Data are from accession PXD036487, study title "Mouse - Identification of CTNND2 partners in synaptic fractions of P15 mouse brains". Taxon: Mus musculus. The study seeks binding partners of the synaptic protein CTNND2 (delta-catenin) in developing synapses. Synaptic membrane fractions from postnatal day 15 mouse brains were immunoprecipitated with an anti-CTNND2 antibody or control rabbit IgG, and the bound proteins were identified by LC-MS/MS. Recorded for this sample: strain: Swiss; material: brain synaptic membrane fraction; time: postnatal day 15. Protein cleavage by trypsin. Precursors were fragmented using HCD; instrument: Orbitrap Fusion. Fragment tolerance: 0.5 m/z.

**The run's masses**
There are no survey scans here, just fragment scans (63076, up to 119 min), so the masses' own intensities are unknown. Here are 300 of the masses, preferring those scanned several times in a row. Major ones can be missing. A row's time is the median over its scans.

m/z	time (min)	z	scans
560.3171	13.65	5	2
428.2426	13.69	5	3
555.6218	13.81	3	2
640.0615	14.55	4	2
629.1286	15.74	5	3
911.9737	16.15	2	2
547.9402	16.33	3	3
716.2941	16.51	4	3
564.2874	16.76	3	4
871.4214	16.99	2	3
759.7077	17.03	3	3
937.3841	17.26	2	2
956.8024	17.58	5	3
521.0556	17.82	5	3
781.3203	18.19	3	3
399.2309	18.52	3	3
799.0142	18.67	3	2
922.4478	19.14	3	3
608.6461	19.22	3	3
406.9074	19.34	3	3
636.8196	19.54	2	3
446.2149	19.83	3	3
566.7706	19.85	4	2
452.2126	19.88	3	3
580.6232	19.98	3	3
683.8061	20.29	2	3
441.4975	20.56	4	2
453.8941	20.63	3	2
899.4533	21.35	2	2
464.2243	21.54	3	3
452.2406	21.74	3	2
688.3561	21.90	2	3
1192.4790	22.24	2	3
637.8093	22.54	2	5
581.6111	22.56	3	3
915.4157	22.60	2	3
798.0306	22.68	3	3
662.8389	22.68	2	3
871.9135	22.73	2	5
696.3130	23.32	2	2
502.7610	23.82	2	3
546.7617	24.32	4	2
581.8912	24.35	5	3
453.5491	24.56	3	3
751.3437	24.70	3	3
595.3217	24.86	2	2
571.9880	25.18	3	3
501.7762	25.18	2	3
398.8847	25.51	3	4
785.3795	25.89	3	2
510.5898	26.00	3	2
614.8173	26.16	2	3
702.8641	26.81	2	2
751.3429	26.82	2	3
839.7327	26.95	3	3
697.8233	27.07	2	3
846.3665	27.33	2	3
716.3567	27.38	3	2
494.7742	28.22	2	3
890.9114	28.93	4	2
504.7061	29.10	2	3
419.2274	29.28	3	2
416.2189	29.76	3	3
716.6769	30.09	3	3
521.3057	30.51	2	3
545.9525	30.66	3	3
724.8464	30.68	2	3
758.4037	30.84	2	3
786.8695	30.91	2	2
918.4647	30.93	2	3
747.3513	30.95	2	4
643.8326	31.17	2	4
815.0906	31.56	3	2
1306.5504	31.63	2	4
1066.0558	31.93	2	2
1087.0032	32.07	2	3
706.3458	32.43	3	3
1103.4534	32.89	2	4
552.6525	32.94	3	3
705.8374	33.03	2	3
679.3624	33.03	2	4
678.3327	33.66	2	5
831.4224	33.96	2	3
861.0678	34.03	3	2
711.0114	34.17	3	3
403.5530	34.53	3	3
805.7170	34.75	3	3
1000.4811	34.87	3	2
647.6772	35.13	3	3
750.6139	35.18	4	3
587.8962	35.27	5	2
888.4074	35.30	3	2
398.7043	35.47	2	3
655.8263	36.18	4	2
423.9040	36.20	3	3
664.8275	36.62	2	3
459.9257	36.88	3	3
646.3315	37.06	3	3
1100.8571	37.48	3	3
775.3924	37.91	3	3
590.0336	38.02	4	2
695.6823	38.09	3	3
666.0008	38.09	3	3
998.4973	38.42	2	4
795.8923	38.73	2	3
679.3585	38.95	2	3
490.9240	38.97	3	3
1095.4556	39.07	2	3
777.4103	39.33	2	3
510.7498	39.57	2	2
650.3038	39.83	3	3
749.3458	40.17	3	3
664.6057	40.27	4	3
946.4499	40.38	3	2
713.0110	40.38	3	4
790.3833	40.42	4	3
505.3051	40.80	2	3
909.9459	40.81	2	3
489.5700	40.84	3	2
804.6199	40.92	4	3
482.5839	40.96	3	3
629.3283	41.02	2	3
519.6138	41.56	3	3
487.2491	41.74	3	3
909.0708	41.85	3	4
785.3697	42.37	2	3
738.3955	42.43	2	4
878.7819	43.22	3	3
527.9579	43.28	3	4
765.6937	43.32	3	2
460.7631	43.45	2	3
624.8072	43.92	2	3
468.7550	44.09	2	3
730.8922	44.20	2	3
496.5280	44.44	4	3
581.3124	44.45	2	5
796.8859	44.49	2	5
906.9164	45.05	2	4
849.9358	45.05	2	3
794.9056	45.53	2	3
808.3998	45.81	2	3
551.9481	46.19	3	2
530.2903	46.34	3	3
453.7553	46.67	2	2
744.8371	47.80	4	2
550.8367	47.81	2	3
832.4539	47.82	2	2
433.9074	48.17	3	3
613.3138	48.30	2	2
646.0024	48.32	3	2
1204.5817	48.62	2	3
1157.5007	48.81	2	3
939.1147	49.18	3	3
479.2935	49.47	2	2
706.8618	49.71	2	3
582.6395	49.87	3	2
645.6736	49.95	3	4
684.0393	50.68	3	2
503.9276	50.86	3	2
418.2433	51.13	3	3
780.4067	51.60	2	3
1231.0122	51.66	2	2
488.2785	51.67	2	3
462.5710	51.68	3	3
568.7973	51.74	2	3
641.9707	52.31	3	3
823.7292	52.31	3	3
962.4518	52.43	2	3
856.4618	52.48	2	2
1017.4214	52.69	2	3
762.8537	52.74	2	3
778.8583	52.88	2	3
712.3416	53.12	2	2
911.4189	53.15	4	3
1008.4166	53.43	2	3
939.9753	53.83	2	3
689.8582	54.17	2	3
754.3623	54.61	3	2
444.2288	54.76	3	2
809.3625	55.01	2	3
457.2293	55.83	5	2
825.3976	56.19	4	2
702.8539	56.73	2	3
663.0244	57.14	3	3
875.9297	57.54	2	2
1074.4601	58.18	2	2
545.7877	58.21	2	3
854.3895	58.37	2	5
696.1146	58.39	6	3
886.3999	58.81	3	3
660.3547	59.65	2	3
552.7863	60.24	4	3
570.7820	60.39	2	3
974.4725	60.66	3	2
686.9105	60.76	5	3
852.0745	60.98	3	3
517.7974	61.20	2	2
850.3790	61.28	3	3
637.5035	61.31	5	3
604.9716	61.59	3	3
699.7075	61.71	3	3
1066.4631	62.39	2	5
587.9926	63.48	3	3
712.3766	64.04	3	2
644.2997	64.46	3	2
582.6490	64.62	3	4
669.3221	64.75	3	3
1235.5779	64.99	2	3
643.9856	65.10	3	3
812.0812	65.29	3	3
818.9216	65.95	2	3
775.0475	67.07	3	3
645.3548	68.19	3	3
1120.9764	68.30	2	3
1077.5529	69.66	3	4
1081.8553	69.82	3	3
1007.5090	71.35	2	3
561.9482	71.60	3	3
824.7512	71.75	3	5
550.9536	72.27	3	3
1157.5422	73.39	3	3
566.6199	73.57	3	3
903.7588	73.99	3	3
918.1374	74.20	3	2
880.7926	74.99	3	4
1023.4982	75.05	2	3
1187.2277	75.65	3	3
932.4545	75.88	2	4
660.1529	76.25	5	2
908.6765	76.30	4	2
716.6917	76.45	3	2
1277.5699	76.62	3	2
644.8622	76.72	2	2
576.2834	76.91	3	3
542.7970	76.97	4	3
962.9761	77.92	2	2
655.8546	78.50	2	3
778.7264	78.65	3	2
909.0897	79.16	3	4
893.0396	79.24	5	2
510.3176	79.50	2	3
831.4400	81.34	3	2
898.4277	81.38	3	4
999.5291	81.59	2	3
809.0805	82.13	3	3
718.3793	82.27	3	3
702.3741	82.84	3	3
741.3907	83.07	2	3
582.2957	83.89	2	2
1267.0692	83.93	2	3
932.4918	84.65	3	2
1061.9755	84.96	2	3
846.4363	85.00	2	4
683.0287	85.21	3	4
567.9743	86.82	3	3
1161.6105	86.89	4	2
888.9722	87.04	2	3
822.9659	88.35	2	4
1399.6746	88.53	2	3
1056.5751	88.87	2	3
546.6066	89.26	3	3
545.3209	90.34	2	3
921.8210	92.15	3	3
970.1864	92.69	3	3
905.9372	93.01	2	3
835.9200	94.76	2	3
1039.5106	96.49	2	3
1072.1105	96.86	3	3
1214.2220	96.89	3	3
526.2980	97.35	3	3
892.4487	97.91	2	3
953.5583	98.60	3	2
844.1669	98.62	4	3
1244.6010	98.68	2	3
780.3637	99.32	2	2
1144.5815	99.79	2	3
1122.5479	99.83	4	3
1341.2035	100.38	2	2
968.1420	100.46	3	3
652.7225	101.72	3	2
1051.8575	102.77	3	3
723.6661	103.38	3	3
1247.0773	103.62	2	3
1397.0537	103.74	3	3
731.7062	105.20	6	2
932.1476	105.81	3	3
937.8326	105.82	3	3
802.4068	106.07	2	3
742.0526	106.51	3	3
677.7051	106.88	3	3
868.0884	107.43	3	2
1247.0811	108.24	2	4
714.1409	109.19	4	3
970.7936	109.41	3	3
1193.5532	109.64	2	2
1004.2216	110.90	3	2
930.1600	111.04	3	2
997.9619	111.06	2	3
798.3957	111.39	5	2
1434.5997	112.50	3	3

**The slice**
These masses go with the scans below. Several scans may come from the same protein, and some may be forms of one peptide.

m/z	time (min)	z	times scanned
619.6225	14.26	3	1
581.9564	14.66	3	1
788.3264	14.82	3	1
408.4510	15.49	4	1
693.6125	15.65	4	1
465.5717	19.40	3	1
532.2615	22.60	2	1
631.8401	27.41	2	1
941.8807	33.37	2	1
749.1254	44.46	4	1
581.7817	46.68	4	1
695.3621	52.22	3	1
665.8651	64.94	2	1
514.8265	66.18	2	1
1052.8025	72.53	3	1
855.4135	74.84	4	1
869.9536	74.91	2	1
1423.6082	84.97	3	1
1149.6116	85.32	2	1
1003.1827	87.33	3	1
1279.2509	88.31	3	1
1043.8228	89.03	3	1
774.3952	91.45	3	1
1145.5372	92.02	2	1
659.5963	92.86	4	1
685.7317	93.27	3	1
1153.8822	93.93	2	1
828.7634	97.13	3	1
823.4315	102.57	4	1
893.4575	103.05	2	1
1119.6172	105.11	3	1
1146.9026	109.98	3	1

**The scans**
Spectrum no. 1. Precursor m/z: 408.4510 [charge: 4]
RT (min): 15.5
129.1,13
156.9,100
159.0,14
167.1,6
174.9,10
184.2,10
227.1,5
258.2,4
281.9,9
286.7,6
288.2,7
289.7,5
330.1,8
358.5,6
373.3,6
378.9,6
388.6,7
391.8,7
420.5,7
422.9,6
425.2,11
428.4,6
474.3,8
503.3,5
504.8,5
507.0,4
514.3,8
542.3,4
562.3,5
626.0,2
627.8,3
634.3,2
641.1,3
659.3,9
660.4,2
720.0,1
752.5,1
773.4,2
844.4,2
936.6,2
Best match: AAWDSQQANPHHLR - very strong
Source protein: non-specific serine/threonine protein kinase (Csnk1g3, A0A494BAP2)
Peak identities:
174.9 → y1
288.2 → y2
425.2 → y3
562.3 → y4
281.9 → y4^2
773.4 → y6
844.4 → y7
422.9 → y7^2
156.9 → y1-H2O
659.3 → b6 or y5
159.0 → imm. W

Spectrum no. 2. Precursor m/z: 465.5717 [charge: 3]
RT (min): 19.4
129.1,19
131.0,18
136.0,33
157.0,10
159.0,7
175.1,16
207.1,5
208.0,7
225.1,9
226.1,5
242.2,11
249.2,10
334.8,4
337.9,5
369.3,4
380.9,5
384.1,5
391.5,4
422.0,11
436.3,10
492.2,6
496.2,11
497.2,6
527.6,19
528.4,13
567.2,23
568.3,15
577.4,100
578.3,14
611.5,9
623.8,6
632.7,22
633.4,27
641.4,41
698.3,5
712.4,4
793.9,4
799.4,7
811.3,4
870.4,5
Best match: LQVSREDAGTYR - very strong
Source protein: Intercellular adhesion molecule 5 (Icam5, Q60625)
Peak identities:
175.1 → y1
496.2 → y4
567.2 → y5
811.3 → y7
527.6 → y9^2
577.4 → y10^2
641.4 → y11^2
242.2 → b2
157.0 → y1-H2O
225.1 → b2-NH3
136.0 → imm. Y

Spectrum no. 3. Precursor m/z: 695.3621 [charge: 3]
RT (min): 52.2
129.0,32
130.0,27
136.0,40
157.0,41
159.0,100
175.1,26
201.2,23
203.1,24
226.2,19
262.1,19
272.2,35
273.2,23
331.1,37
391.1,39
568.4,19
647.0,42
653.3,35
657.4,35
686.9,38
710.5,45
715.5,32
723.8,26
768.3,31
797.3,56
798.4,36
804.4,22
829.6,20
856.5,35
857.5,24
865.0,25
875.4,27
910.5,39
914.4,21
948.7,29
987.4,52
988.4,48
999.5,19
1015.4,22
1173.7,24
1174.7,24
Best match: VIRGEETAMWISGPGPAPSK isolated at M+1 - very strong
Source protein: cAMP and cAMP-inhibited cGMP 3',5'-cyclic phosphodiesterase 10A (Pde10a, Q8CA95)
Peak identities:
331.1 → y3
653.3 → y7
710.5 → y8
797.3 → y9
910.5 → y10
829.6 → y16^2
856.5 → b8
987.4 → b9
1173.7 → b10
129.0 → y1-H2O
768.3 → b7-NH3
159.0 → imm. W
798.4 → y9 13C
857.5 → b8 13C

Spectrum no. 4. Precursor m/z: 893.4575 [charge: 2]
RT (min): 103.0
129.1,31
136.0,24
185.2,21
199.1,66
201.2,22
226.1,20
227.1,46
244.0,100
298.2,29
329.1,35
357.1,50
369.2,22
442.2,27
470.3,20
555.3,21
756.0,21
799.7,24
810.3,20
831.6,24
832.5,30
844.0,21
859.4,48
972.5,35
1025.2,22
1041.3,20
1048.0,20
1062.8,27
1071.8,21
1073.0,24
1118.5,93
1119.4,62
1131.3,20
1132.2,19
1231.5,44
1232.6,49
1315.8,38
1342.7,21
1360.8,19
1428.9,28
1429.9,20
Best match: LLAEQLGFDFFEASAK - strong
Source protein: Ras-related protein Rab-3B (Rab3b, Q9CZT8)
Peak identities:
1118.5 → y10
1231.5 → y11
227.1 → b2
298.2 → b3
555.3 → b5
129.1 → y1-H2O
201.2 → y2-NH3
1342.7 → y12-NH3
199.1 → a2
1119.4 → y10 13C

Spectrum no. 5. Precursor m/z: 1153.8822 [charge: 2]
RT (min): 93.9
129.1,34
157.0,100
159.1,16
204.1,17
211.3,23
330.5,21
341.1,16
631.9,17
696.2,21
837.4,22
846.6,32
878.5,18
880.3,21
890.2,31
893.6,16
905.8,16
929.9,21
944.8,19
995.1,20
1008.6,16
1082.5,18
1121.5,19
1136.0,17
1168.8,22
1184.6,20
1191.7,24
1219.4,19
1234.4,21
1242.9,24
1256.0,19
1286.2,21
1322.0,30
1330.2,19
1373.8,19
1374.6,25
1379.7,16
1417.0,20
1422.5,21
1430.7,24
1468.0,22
Best match: unknown

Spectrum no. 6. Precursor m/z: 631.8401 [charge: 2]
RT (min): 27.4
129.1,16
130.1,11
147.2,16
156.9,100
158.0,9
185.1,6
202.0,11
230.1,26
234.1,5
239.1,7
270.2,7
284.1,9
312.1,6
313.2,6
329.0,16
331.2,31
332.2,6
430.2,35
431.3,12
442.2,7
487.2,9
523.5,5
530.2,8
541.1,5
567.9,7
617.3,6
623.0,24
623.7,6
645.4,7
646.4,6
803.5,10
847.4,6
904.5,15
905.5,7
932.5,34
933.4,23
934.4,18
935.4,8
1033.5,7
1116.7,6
Best match: RLFLSGEEPSK - very strong
Source protein: Ankyrin repeat and LEM domain-containing protein 2 (Ankle2, Q6P1H6)
Peak identities:
147.2 → y1
234.1 → y2
331.2 → y3
270.2 → b2
530.2 → b4
617.3 → b5
803.5 → b7
932.5 → b8
1116.7 → b10
313.2 → y3-H2O
442.2 → y4-H2O
904.5 → a8
129.1 → a1 or y1-H2O
623.0 → p-H2O^2
933.4 → b8 13C

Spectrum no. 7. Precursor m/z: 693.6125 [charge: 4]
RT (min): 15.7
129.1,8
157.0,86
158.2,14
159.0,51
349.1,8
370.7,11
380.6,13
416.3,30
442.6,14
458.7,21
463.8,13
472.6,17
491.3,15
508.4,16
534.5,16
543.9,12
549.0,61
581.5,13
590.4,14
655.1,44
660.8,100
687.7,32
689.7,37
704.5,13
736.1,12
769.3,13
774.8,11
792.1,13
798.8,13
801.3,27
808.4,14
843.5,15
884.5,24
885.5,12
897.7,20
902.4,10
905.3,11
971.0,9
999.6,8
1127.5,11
Best match: EVHRHTALAANTQSQQSIHTTTLAR - strong
Source protein: WD repeat-containing protein 7 (Wdr7, Q920I9)
Peak identities:
999.6 → y9
1127.5 → y10
736.1 → y13^2
843.5 → y15^2
971.0 → y18^2
380.6 → b6^2
416.3 → b7^2
508.4 → b9^2
543.9 → b10^2
549.0 → b15^3
157.0 → y1-H2O
349.1 → b3-NH3

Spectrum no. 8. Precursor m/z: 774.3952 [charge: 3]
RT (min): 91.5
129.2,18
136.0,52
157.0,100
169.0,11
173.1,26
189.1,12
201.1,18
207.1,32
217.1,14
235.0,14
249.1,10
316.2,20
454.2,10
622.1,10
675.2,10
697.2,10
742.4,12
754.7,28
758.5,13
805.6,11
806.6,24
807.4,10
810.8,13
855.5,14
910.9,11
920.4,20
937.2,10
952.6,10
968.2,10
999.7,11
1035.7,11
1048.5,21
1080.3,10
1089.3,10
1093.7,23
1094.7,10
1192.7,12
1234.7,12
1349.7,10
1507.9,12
Best match: YADDTFTPAFVSTVGIDFKVK - strong
Source protein: Ras-related protein Rab-3B (Rab3b, Q9CZT8)
Peak identities:
806.6 → y7
1093.7 → y10
1192.7 → y11
1507.9 → y14
754.7 → y14^2
235.0 → b2
758.5 → b14^2
129.2 → y1-H2O
217.1 → b2-H2O
207.1 → a2
136.0 → imm. Y
807.4 → y7 13C
1094.7 → y10 13C

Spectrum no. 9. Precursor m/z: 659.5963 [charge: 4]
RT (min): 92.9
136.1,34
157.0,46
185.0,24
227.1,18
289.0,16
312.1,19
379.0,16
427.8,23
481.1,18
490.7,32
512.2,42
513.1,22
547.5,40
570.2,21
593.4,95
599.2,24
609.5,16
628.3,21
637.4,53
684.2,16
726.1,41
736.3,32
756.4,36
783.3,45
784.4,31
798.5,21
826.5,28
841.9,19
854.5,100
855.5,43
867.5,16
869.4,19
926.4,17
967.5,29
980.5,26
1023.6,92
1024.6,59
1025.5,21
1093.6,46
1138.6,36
Best match: LDRDVLAALECANIDPGLYPAIHR - very strong
Source protein: Ankyrin repeat and LEM domain-containing protein 2 (Ankle2, Q6P1H6)
Peak identities:
312.1 → y2
593.4 → y5
756.4 → y6
869.4 → y7
926.4 → y8
1023.6 → y9
512.2 → y9^2
1138.6 → y10
599.2 → b5
783.3 → b7
854.5 → b8
427.8 → b8^2
967.5 → b9
157.0 → y1-H2O or y2^2
136.1 → imm. Y
1024.6 → y9 13C

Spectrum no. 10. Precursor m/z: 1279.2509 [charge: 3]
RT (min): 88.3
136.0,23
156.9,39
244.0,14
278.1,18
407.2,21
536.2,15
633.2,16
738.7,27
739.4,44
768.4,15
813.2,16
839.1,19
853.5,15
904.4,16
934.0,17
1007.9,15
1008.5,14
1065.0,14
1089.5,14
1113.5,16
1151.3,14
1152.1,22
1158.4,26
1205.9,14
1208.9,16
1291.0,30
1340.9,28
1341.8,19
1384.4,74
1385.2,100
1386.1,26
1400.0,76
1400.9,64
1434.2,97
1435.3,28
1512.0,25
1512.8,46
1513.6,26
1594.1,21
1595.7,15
Best match: YNEENYGVVSTYDSSLSSYTVPLERDN(deam)SEEFLK - weak
Source protein: Ataxin-2 (Atxn2, O70305), if the peptide is right
Peak identities:
1007.9 → y17^2
1065.0 → y18^2
1151.3 → y20^2
768.4 → y20^3
1208.9 → y21^2
1291.0 → y22^2
1384.4 → y24^2
1434.2 → y25^2
1594.1 → y28^2
278.1 → b2
813.2 → b6
633.2 → b5-NH3
407.2 → y3 or b3
536.2 → y4 or b4
739.4 → y19^3 or y12^2
1340.9 → b24-H2O^2 or y23^2
136.0 → imm. Y

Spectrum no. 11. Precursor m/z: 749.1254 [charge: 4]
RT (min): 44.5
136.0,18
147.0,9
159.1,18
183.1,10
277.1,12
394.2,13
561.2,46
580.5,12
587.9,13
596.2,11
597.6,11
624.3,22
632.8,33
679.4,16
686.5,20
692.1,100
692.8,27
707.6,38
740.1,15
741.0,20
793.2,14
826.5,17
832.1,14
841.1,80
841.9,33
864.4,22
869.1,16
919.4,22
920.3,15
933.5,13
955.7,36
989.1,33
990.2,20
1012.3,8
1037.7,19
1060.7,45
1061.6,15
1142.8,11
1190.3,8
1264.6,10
Best match: unknown

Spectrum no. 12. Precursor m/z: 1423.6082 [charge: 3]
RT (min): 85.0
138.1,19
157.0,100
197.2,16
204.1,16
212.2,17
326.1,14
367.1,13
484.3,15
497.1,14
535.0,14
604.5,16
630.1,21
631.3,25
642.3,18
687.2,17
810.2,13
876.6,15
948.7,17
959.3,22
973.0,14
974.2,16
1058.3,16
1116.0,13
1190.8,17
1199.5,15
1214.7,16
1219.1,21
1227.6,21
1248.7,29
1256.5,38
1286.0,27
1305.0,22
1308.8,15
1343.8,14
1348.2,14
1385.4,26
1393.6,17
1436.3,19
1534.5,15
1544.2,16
Best match: no confident match

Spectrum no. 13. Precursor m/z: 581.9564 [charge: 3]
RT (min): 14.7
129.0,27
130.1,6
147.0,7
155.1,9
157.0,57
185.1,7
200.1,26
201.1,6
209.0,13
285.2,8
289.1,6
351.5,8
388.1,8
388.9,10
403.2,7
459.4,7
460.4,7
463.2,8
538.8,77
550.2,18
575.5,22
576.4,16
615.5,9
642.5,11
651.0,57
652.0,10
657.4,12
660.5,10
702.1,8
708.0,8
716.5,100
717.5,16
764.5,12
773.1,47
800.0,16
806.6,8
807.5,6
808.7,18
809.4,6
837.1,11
Best match: AGALMARPNSPQSSGSGR - very strong
Source protein: Ankyrin repeat domain-containing protein 63 (Ankrd63, A2ARS0)
Peak identities:
463.2 → y5
550.2 → y6
388.1 → y8^2
615.5 → y12^2
651.0 → y13^2
716.5 → y14^2
773.1 → y15^2
808.7 → y16^2
837.1 → y17^2
129.0 → b2
200.1 → b3
285.2 → a4
157.0 → y1-H2O or b4^2

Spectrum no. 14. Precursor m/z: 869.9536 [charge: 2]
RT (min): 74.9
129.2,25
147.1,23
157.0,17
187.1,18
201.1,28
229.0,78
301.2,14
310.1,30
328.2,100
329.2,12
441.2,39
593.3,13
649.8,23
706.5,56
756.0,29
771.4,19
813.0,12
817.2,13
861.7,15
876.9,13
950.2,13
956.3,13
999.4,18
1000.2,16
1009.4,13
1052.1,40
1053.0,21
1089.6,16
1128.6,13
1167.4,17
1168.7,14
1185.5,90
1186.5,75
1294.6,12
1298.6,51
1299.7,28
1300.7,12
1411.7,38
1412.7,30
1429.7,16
Best match: DLVLLGEQFREEYK - very strong
Source protein: Guanylate cyclase soluble subunit beta-1 (Gucy1b1, O54865)
Peak identities:
147.1 → y1
999.4 → y7
1128.6 → y8
1185.5 → y9
1298.6 → y10
649.8 → y10^2
1411.7 → y11
706.5 → y11^2
756.0 → y12^2
229.0 → b2
328.2 → b3
441.2 → b4
1429.7 → b12
129.2 → y1-H2O
201.1 → a2
310.1 → y2 or b3-H2O
593.3 → b6-H2O or y9^2
861.7 → p-NH3^2
1186.5 → y9 13C
1299.7 → y10 13C
1412.7 → y11 13C

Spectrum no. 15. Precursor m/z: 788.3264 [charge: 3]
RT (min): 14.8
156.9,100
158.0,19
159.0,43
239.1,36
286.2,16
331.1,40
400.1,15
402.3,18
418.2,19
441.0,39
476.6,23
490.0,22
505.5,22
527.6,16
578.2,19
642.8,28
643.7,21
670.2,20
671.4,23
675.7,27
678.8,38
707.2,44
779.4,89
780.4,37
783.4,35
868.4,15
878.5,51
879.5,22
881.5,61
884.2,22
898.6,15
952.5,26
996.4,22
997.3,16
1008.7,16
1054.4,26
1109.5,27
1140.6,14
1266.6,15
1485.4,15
Best match: HTPNTSDNEGSDTEVCGSNSPSK - strong
Source protein: PDZ domain-containing protein 8 (Pdzd8, B9EJ80)
Peak identities:
331.1 → y3
418.2 → y4
779.4 → y8
878.5 → y9
239.1 → b2
996.4 → b9
527.6 → b10^2
1140.6 → b11
678.8 → b13^2
780.4 → y8 13C
879.5 → y9 13C
997.3 → b9 13C

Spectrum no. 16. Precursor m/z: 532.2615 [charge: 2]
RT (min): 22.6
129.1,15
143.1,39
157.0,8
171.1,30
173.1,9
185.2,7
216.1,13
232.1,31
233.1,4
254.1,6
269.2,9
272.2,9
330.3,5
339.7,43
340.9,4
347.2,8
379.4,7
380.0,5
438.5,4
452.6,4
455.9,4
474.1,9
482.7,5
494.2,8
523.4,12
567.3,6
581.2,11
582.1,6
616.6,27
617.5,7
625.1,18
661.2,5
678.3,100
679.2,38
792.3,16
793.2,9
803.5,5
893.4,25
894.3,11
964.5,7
Best match: VATNPSFDGR - very strong
Source protein: Atlastin-2 (Atl2, Q6PA06)
Peak identities:
232.1 → y2
347.2 → y3
494.2 → y4
581.2 → y5
678.3 → y6
339.7 → y6^2
792.3 → y7
893.4 → y8
964.5 → y9
482.7 → y9^2
171.1 → b2
272.2 → b3
157.0 → y1-H2O
661.2 → y6-NH3
254.1 → b3-H2O
143.1 → a2
523.4 → p-H2O^2
582.1 → y5 13C
679.2 → y6 13C
793.2 → y7 13C
894.3 → y8 13C

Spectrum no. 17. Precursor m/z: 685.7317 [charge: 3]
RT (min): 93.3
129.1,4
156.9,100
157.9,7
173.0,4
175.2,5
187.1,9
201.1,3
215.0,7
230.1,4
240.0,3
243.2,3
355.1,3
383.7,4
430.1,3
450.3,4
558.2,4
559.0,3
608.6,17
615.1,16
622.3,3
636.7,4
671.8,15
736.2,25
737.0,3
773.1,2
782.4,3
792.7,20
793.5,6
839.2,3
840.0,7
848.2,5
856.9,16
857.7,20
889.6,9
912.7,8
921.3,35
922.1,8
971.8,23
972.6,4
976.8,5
Best match: LTQELEILTDRLQLTLR - very strong
Source protein: Guanylate cyclase soluble subunit beta-1 (Gucy1b1, O54865)
Peak identities:
175.2 → y1
450.3 → y7^2
558.2 → y9^2
615.1 → y10^2
671.8 → y11^2
736.2 → y12^2
792.7 → y13^2
856.9 → y14^2
921.3 → y15^2
971.8 → y16^2
215.0 → b2
156.9 → y1-H2O
848.2 → y14-H2O^2
608.6 → y15-H2O^3
187.1 → a2

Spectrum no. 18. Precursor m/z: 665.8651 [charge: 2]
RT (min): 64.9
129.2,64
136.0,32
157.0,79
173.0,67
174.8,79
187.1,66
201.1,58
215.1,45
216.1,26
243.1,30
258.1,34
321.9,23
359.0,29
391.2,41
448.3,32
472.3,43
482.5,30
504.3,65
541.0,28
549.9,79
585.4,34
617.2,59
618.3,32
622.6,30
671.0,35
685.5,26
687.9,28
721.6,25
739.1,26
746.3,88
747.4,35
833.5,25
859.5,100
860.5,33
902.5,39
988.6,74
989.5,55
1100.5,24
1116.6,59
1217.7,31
Best match: LTQELEILTDR - very strong
Source protein: Guanylate cyclase soluble subunit beta-1 (Gucy1b1, O54865)
Peak identities:
391.2 → y3
504.3 → y4
617.2 → y5
746.3 → y6
859.5 → y7
988.6 → y8
1116.6 → y9
1217.7 → y10
215.1 → b2
472.3 → b4
585.4 → b5
157.0 → y1-H2O
187.1 → a2
747.4 → y6 13C
860.5 → y7 13C
989.5 → y8 13C

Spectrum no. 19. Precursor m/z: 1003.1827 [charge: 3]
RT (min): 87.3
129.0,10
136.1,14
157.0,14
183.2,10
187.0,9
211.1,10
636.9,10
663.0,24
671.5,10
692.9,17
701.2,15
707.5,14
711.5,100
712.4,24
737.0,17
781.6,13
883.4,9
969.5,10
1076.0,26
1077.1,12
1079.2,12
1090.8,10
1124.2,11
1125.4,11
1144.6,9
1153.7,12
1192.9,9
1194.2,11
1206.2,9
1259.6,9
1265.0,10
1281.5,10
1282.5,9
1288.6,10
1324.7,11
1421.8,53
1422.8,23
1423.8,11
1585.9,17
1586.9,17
Best match: TADGRGLEATNGEEALPPPVSVLTQELNK isolated at M+1 - weak
Source protein: Ankyrin repeat and LEM domain-containing protein 2 (Ankle2, Q6P1H6), if the peptide is right
Peak identities:
1324.7 → y12
663.0 → y12^2
1421.8 → y13
711.5 → y13^2
969.5 → y28^3
671.5 → b7
636.9 → b13^2
701.2 → b14^2
737.0 → b15^2
1585.9 → b16
129.0 → y1-H2O
1422.8 → y13 13C
1586.9 → b16 13C

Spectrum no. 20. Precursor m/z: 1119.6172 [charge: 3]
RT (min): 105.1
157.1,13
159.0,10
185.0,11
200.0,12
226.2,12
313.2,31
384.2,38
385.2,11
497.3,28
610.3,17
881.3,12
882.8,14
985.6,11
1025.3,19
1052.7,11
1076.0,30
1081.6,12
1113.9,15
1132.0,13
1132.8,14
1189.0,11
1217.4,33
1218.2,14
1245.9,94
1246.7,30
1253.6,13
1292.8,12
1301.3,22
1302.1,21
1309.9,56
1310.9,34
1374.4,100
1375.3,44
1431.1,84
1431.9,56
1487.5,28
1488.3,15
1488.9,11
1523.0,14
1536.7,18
Best match: LAQALLEQGGLLTSSLPKPSAVTAMAFIQGTSR - strong
Source protein: Ankyrin repeat and LEM domain-containing protein 2 (Ankle2, Q6P1H6)
Peak identities:
1081.6 → y10
1536.7 → y15
881.3 → y17^2
1025.3 → y20^2
1132.0 → y22^2
1189.0 → y23^2
1217.4 → y24^2
1245.9 → y25^2
1309.9 → y26^2
1374.4 → y27^2
1431.1 → y28^2
1487.5 → y29^2
1523.0 → y30^2
185.0 → b2
313.2 → b3
384.2 → b4
497.3 → b5
610.3 → b6
1488.9 → b30-H2O^2
157.1 → a2 or y1-H2O
1076.0 → y21^2 or y32-H2O^3
1113.9 → p-H2O^3
385.2 → b4 13C

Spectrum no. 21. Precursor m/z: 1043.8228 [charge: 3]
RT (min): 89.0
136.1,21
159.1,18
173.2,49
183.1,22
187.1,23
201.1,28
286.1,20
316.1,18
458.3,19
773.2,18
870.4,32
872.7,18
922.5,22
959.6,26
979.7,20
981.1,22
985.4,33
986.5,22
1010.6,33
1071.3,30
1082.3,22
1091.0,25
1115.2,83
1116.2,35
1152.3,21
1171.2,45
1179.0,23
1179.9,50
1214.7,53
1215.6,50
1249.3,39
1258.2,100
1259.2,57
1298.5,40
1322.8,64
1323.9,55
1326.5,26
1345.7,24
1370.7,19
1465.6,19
Best match: SLDGLESAQSEEEVDELSLIDHNEIMAR - strong
Source protein: CRK SH3-binding GNRP (Rapgef1, Q3UHC1)
Peak identities:
870.4 → y7
985.4 → y8
1298.5 → y11
1071.3 → y18^2
1115.2 → y19^2
1179.0 → y20^2
1214.7 → y21^2
1258.2 → y22^2
1322.8 → y23^2
1465.6 → y26^2
201.1 → b2
316.1 → b3
187.1 → b4^2
773.2 → b8
1249.3 → y22-H2O^2
183.1 → b2-H2O
173.2 → a2
458.3 → a5
986.5 → y8 13C

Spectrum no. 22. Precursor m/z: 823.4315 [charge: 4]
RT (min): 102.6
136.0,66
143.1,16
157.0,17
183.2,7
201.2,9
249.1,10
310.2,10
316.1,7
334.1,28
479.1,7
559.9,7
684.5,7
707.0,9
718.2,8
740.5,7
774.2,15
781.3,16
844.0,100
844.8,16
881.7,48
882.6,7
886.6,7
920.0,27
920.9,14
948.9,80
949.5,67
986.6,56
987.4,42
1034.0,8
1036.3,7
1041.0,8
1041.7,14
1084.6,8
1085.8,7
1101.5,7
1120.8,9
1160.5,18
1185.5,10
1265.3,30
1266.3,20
Best match: GLYLSDIPLHDATRDLVLLGEQFREEYK - strong
Source protein: Guanylate cyclase soluble subunit beta-1 (Gucy1b1, O54865)
Peak identities:
310.2 → y2
1185.5 → y9
1034.0 → y17^2
1160.5 → y19^2
1265.3 → y21^2
844.0 → y21^3
881.7 → y22^3
920.0 → y23^3
948.9 → y24^3
986.6 → y25^3
1041.0 → y26^3
334.1 → b3
316.1 → b3-H2O
143.1 → a2
136.0 → imm. Y

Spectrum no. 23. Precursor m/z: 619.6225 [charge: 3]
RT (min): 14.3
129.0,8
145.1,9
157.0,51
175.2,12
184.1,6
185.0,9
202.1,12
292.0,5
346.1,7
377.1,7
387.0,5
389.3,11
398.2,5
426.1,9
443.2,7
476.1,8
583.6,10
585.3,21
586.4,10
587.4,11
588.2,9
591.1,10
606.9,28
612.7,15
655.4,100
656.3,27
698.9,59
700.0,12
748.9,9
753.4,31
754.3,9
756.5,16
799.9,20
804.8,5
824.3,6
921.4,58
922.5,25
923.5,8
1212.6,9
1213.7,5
Best match: GSNSDSPPGHPAPAPSPER - very strong
Source protein: Ankyrin repeat domain-containing protein 63 (Ankrd63, A2ARS0)
Peak identities:
175.2 → y1
585.3 → y5
656.3 → y6
753.4 → y7
377.1 → y7^2
824.3 → y8
921.4 → y9
1212.6 → y12
606.9 → y12^2
655.4 → y13^2
698.9 → y14^2
756.5 → y15^2
799.9 → y16^2
145.1 → b2
346.1 → b4
157.0 → y1-H2O
443.2 → b5-H2O
586.4 → y5 13C
754.3 → y7 13C
922.5 → y9 13C
1213.7 → y12 13C

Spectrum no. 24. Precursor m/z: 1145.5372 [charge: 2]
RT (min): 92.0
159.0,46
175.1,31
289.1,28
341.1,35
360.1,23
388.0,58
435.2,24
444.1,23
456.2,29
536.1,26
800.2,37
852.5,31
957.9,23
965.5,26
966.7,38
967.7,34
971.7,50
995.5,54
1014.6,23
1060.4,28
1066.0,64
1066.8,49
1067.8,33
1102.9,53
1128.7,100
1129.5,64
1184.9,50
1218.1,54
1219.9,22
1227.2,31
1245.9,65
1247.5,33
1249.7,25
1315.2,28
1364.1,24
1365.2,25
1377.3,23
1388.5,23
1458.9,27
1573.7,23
Best match: SSNVLSEDQDSYLCNVTLFR - very strong
Source protein: V-type proton ATPase subunit C 1 (Atp6v1c1, Q9Z1G3)
Peak identities:
435.2 → y3
536.1 → y4
852.5 → y7
965.5 → y8
1128.7 → y9
1458.9 → y12
1573.7 → y13
289.1 → b3
388.0 → b4
360.1 → a4
175.1 → y1 or b2

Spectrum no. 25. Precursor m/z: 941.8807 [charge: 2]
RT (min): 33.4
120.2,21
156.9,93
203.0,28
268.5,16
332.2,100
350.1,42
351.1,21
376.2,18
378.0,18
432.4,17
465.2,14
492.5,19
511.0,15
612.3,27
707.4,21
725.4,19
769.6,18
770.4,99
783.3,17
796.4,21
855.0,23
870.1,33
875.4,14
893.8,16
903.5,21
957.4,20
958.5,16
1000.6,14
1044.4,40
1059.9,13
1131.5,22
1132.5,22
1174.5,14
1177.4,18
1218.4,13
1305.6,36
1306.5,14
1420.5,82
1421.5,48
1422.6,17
Best match: DSFIDSSSSSSNCTSGSSK - very strong
Source protein: Ataxin-2 (Atxn2, O70305)
Peak identities:
378.0 → y4
465.2 → y5
783.3 → y8
957.4 → y10
1044.4 → y11
1131.5 → y12
1218.4 → y13
1305.6 → y14
1420.5 → y15
203.0 → b2
350.1 → b3
875.4 → y18-H2O^2
332.2 → b3-H2O
120.2 → imm. F
1306.5 → y14 13C
1421.5 → y15 13C

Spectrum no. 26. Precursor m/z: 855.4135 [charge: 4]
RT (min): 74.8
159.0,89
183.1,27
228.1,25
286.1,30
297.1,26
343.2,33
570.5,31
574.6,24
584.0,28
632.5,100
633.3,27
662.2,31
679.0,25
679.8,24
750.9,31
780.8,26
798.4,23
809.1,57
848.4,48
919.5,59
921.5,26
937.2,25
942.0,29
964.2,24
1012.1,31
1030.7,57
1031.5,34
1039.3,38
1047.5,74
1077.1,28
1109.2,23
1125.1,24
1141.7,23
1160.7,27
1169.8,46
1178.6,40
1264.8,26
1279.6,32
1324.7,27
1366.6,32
Best match: ADPTASCTSYQSLASSGSKPLTSPAPDSPEQIPK - strong
Source protein: Rho family-interacting cell polarization regulator 1 (Ripor1, Q68FE6)
Peak identities:
798.4 → y7
1178.6 → y11
633.3 → y12^2
1366.6 → y13
1012.1 → y20^2
1047.5 → y21^2
1169.8 → b24^2
159.0 → a2
1160.7 → b24-H2O^2 or y11-H2O

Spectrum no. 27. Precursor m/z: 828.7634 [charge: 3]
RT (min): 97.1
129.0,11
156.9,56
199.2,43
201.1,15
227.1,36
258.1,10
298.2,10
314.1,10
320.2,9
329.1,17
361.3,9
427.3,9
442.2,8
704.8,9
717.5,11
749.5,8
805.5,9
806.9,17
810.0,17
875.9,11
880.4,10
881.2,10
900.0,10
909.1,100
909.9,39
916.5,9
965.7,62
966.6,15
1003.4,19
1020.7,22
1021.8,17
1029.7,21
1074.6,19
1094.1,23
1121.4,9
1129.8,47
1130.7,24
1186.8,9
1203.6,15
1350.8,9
Best match: LLAEQLGFDFFEASAKENISVR - very strong
Source protein: Ras-related protein Rab-3B (Rab3b, Q9CZT8)
Peak identities:
361.3 → y3
717.5 → y6
916.5 → y8
1003.4 → y9
1074.6 → y10
1203.6 → y11
1350.8 → y12
749.5 → y13^2
806.9 → y14^2
880.4 → y15^2
909.1 → y16^2
965.7 → y17^2
1029.7 → y18^2
1094.1 → y19^2
1129.8 → y20^2
227.1 → b2
298.2 → b3
427.3 → b4
900.0 → y16-H2O^2
1020.7 → y18-H2O^2
199.2 → a2

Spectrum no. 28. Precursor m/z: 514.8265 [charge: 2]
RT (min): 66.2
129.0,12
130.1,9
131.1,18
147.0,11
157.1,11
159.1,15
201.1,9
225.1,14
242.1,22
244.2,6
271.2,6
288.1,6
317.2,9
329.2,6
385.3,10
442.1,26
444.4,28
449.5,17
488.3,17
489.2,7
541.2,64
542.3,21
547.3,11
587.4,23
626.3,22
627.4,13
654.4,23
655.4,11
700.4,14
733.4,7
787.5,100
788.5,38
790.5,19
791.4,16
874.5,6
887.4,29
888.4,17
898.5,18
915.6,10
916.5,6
Best match: IQSLVSILR - very strong
Source protein: H(+)/Cl(-) exchange transporter 6 (Clcn6, O35454)
Peak identities:
288.1 → y2
488.3 → y4
587.4 → y5
700.4 → y6
787.5 → y7
915.6 → y8
242.1 → b2
329.2 → b3
442.1 → b4
541.2 → b5
157.1 → y1-H2O
271.2 → y2-NH3
898.5 → y8-NH3
225.1 → b2-NH3
489.2 → y4 13C
542.3 → b5 13C
788.5 → y7 13C
916.5 → y8 13C

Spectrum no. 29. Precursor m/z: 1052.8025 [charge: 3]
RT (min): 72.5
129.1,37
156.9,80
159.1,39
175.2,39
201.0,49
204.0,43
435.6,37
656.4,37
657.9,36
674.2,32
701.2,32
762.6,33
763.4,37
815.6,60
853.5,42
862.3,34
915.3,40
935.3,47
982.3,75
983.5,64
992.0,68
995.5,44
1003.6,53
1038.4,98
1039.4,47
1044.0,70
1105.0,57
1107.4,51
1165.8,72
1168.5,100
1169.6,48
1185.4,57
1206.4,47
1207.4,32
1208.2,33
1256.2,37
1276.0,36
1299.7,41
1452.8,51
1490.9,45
Best match: DLPSESSAPTKDSSDDPQMWESSEVLYR - strong
Source protein: PDZ domain-containing protein 8 (Pdzd8, B9EJ80)
Peak identities:
175.2 → y1
853.5 → y7
982.3 → y8
1168.5 → y9
1299.7 → y10
1185.4 → y20^2
201.0 → a2
159.1 → imm. W
1169.6 → y9 13C

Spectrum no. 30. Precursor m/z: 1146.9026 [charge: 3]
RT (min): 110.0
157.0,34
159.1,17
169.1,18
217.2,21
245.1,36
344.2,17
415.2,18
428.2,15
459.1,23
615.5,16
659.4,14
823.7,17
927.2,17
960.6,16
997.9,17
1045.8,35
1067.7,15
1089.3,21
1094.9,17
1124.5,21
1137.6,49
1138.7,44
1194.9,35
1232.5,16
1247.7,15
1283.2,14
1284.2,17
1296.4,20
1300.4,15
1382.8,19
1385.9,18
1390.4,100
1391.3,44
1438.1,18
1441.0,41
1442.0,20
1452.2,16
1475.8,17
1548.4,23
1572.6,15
Best match: MIVDVTPYMNPSPFTVSPNTHVSQVFN(deam)LFR - weak / MIVDVTPYMNPSPFTVSPNTHVSQ(deam)VFNLFR - very weak / MIVDVTPYMNPSPFTVSPNTHVSQVFNLFR isolated at M+1 - very weak / MIVDVTPYMN(deam)PSPFTVSPNTHVSQVFNLFR - very weak
Source protein: H(+)/Cl(-) exchange transporter 6 (Clcn6, O35454), if the peptide is right
Peak identities under the best match:
1247.7 → y10
997.9 → y17^2
1089.3 → y19^2
1137.6 → y20^2
1194.9 → y21^2
1390.4 → y24^2
1441.0 → y25^2
1548.4 → y27^2
245.1 → b2
344.2 → b3
459.1 → b4
659.4 → b6
157.0 → y1-H2O
217.2 → a2
1045.8 → b19^2 or y18^2

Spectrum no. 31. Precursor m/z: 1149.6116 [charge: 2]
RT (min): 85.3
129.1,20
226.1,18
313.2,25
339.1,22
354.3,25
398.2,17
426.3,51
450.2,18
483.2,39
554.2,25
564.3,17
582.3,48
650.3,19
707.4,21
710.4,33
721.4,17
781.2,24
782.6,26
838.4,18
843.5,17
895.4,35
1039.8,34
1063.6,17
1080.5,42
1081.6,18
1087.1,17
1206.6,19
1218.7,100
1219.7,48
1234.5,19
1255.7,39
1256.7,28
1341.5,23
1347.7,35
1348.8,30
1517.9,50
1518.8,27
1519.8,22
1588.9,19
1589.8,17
Best match: SPQLGVQAGLEPILSSATVDSTK - very strong
Source protein: Ankyrin repeat and LEM domain-containing protein 2 (Ankle2, Q6P1H6)
Peak identities:
450.2 → y4
650.3 → y6
721.4 → y7
895.4 → y9
1218.7 → y12
1347.7 → y13
1517.9 → y15
1588.9 → y16
313.2 → b3
426.3 → b4
483.2 → b5
582.3 → b6
710.4 → b7
838.4 → b9
1080.5 → b11
129.1 → y1-H2O
564.3 → b6-H2O
1063.6 → b11-NH3
398.2 → a4
554.2 → a6
1081.6 → b11 13C
1219.7 → y12 13C
1348.8 → y13 13C
1518.8 → y15 13C
1589.8 → y16 13C

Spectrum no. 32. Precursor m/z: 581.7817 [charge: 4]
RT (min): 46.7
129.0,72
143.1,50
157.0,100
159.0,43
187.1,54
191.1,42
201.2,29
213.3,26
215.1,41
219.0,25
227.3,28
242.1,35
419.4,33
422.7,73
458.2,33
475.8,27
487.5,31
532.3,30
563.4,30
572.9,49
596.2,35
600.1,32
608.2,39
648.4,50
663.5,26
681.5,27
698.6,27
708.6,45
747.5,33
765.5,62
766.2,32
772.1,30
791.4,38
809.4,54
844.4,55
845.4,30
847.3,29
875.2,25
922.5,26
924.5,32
Best match: SMEQVCGGDKPYIAPSDLERK isolated at M+1 - very strong
Source protein: Atlastin-2 (Atl2, Q6PA06)
Peak identities:
747.5 → y6
844.4 → y7
596.2 → y10^2
766.2 → y13^2
875.2 → y16^2
924.5 → y17^2
219.0 → b2
648.4 → b12^2
129.0 → y1-H2O
201.2 → b2-H2O
191.1 → a2
458.2 → b4-H2O or y8^2
845.4 → y7 13C

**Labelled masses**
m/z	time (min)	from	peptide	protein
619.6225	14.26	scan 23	GSNSDSPPGHPAPAPSPER	Ankrd63
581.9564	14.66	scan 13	AGALMARPNSPQSSGSGR	Ankrd63
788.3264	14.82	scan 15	HTPNTSDNEGSDTEVCGSNSPSK	Pdzd8
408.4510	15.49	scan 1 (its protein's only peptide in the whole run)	AAWDSQQANPHHLR	Csnk1g3 (rests on one peptide)
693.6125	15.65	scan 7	EVHRHTALAANTQSQQSIHTTTLAR	Wdr7
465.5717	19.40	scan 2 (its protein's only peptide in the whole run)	LQVSREDAGTYR	Icam5 (rests on one peptide)
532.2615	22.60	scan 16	VATNPSFDGR	Atl2
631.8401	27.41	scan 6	RLFLSGEEPSK	Ankle2
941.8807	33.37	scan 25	DSFIDSSSSSSNCTSGSSK	Atxn2
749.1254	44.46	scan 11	not assigned	-
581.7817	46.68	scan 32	SMEQVCGGDKPYIAPSDLERK isolated at M+1	Atl2
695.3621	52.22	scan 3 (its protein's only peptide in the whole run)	VIRGEETAMWISGPGPAPSK isolated at M+1	Pde10a (rests on one peptide)
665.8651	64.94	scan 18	LTQELEILTDR	Gucy1b1
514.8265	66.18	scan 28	IQSLVSILR	Clcn6
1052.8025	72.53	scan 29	DLPSESSAPTKDSSDDPQMWESSEVLYR	Pdzd8
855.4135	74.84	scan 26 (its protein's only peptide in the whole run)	ADPTASCTSYQSLASSGSKPLTSPAPDSPEQIPK	Ripor1 (rests on one peptide)
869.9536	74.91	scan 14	DLVLLGEQFREEYK	Gucy1b1
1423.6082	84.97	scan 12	not assigned	-
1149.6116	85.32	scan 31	SPQLGVQAGLEPILSSATVDSTK	Ankle2
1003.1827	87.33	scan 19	TADGRGLEATNGEEALPPPVSVLTQELNK isolated at M+1 (uncertain)	Ankle2, if the peptide is right
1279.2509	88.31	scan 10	YNEENYGVVSTYDSSLSSYTVPLERDN(deam)SEEFLK (uncertain)	Atxn2, if the peptide is right
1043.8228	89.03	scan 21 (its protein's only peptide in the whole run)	SLDGLESAQSEEEVDELSLIDHNEIMAR	Rapgef1 (rests on one peptide)
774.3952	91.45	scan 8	YADDTFTPAFVSTVGIDFKVK	Rab3b
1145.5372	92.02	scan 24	SSNVLSEDQDSYLCNVTLFR	Atp6v1c1
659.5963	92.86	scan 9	LDRDVLAALECANIDPGLYPAIHR	Ankle2
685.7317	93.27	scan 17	LTQELEILTDRLQLTLR	Gucy1b1
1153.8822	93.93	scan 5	not assigned	-
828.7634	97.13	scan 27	LLAEQLGFDFFEASAKENISVR	Rab3b
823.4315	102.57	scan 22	GLYLSDIPLHDATRDLVLLGEQFREEYK	Gucy1b1
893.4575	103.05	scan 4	LLAEQLGFDFFEASAK	Rab3b
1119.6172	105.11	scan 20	LAQALLEQGGLLTSSLPKPSAVTAMAFIQGTSR	Ankle2
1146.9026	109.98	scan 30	MIVDVTPYMNPSPFTVSPNTHVSQVFN(deam)LFR (only a guess)	Clcn6, if the peptide is right

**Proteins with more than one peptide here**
- Scans 4, 8 and 27: 3 peptides of Ras-related protein Rab-3B (Rab3b, Q9CZT8). These scans cover residues 42-62 and 152-173 of its 219 residues.
- Scans 6, 9, 20 and 31: 4 peptides of Ankyrin repeat and LEM domain-containing protein 2 (Ankle2, Q6P1H6). These scans cover residues 108-140 and 820-877 of its 964 residues. Scan 19 may belong here too.
- Scans 13 and 23: 2 peptides of Ankyrin repeat domain-containing protein 63 (Ankrd63, A2ARS0). These scans cover residues 188-206 and 284-301 of its 390 residues.
- Scans 14, 17, 18 and 22: 4 peptides of Guanylate cyclase soluble subunit beta-1 (Gucy1b1, O54865). These scans cover residues 337-381 of its 620 residues.
- Scans 15 and 29: 2 peptides of PDZ domain-containing protein 8 (Pdzd8, B9EJ80). These scans cover residues 653-680 and 963-985 of its 1147 residues.
- Scans 16 and 32: 2 peptides of Atlastin-2 (Atl2, Q6PA06). These scans cover residues 303-312 and 397-417 of its 583 residues.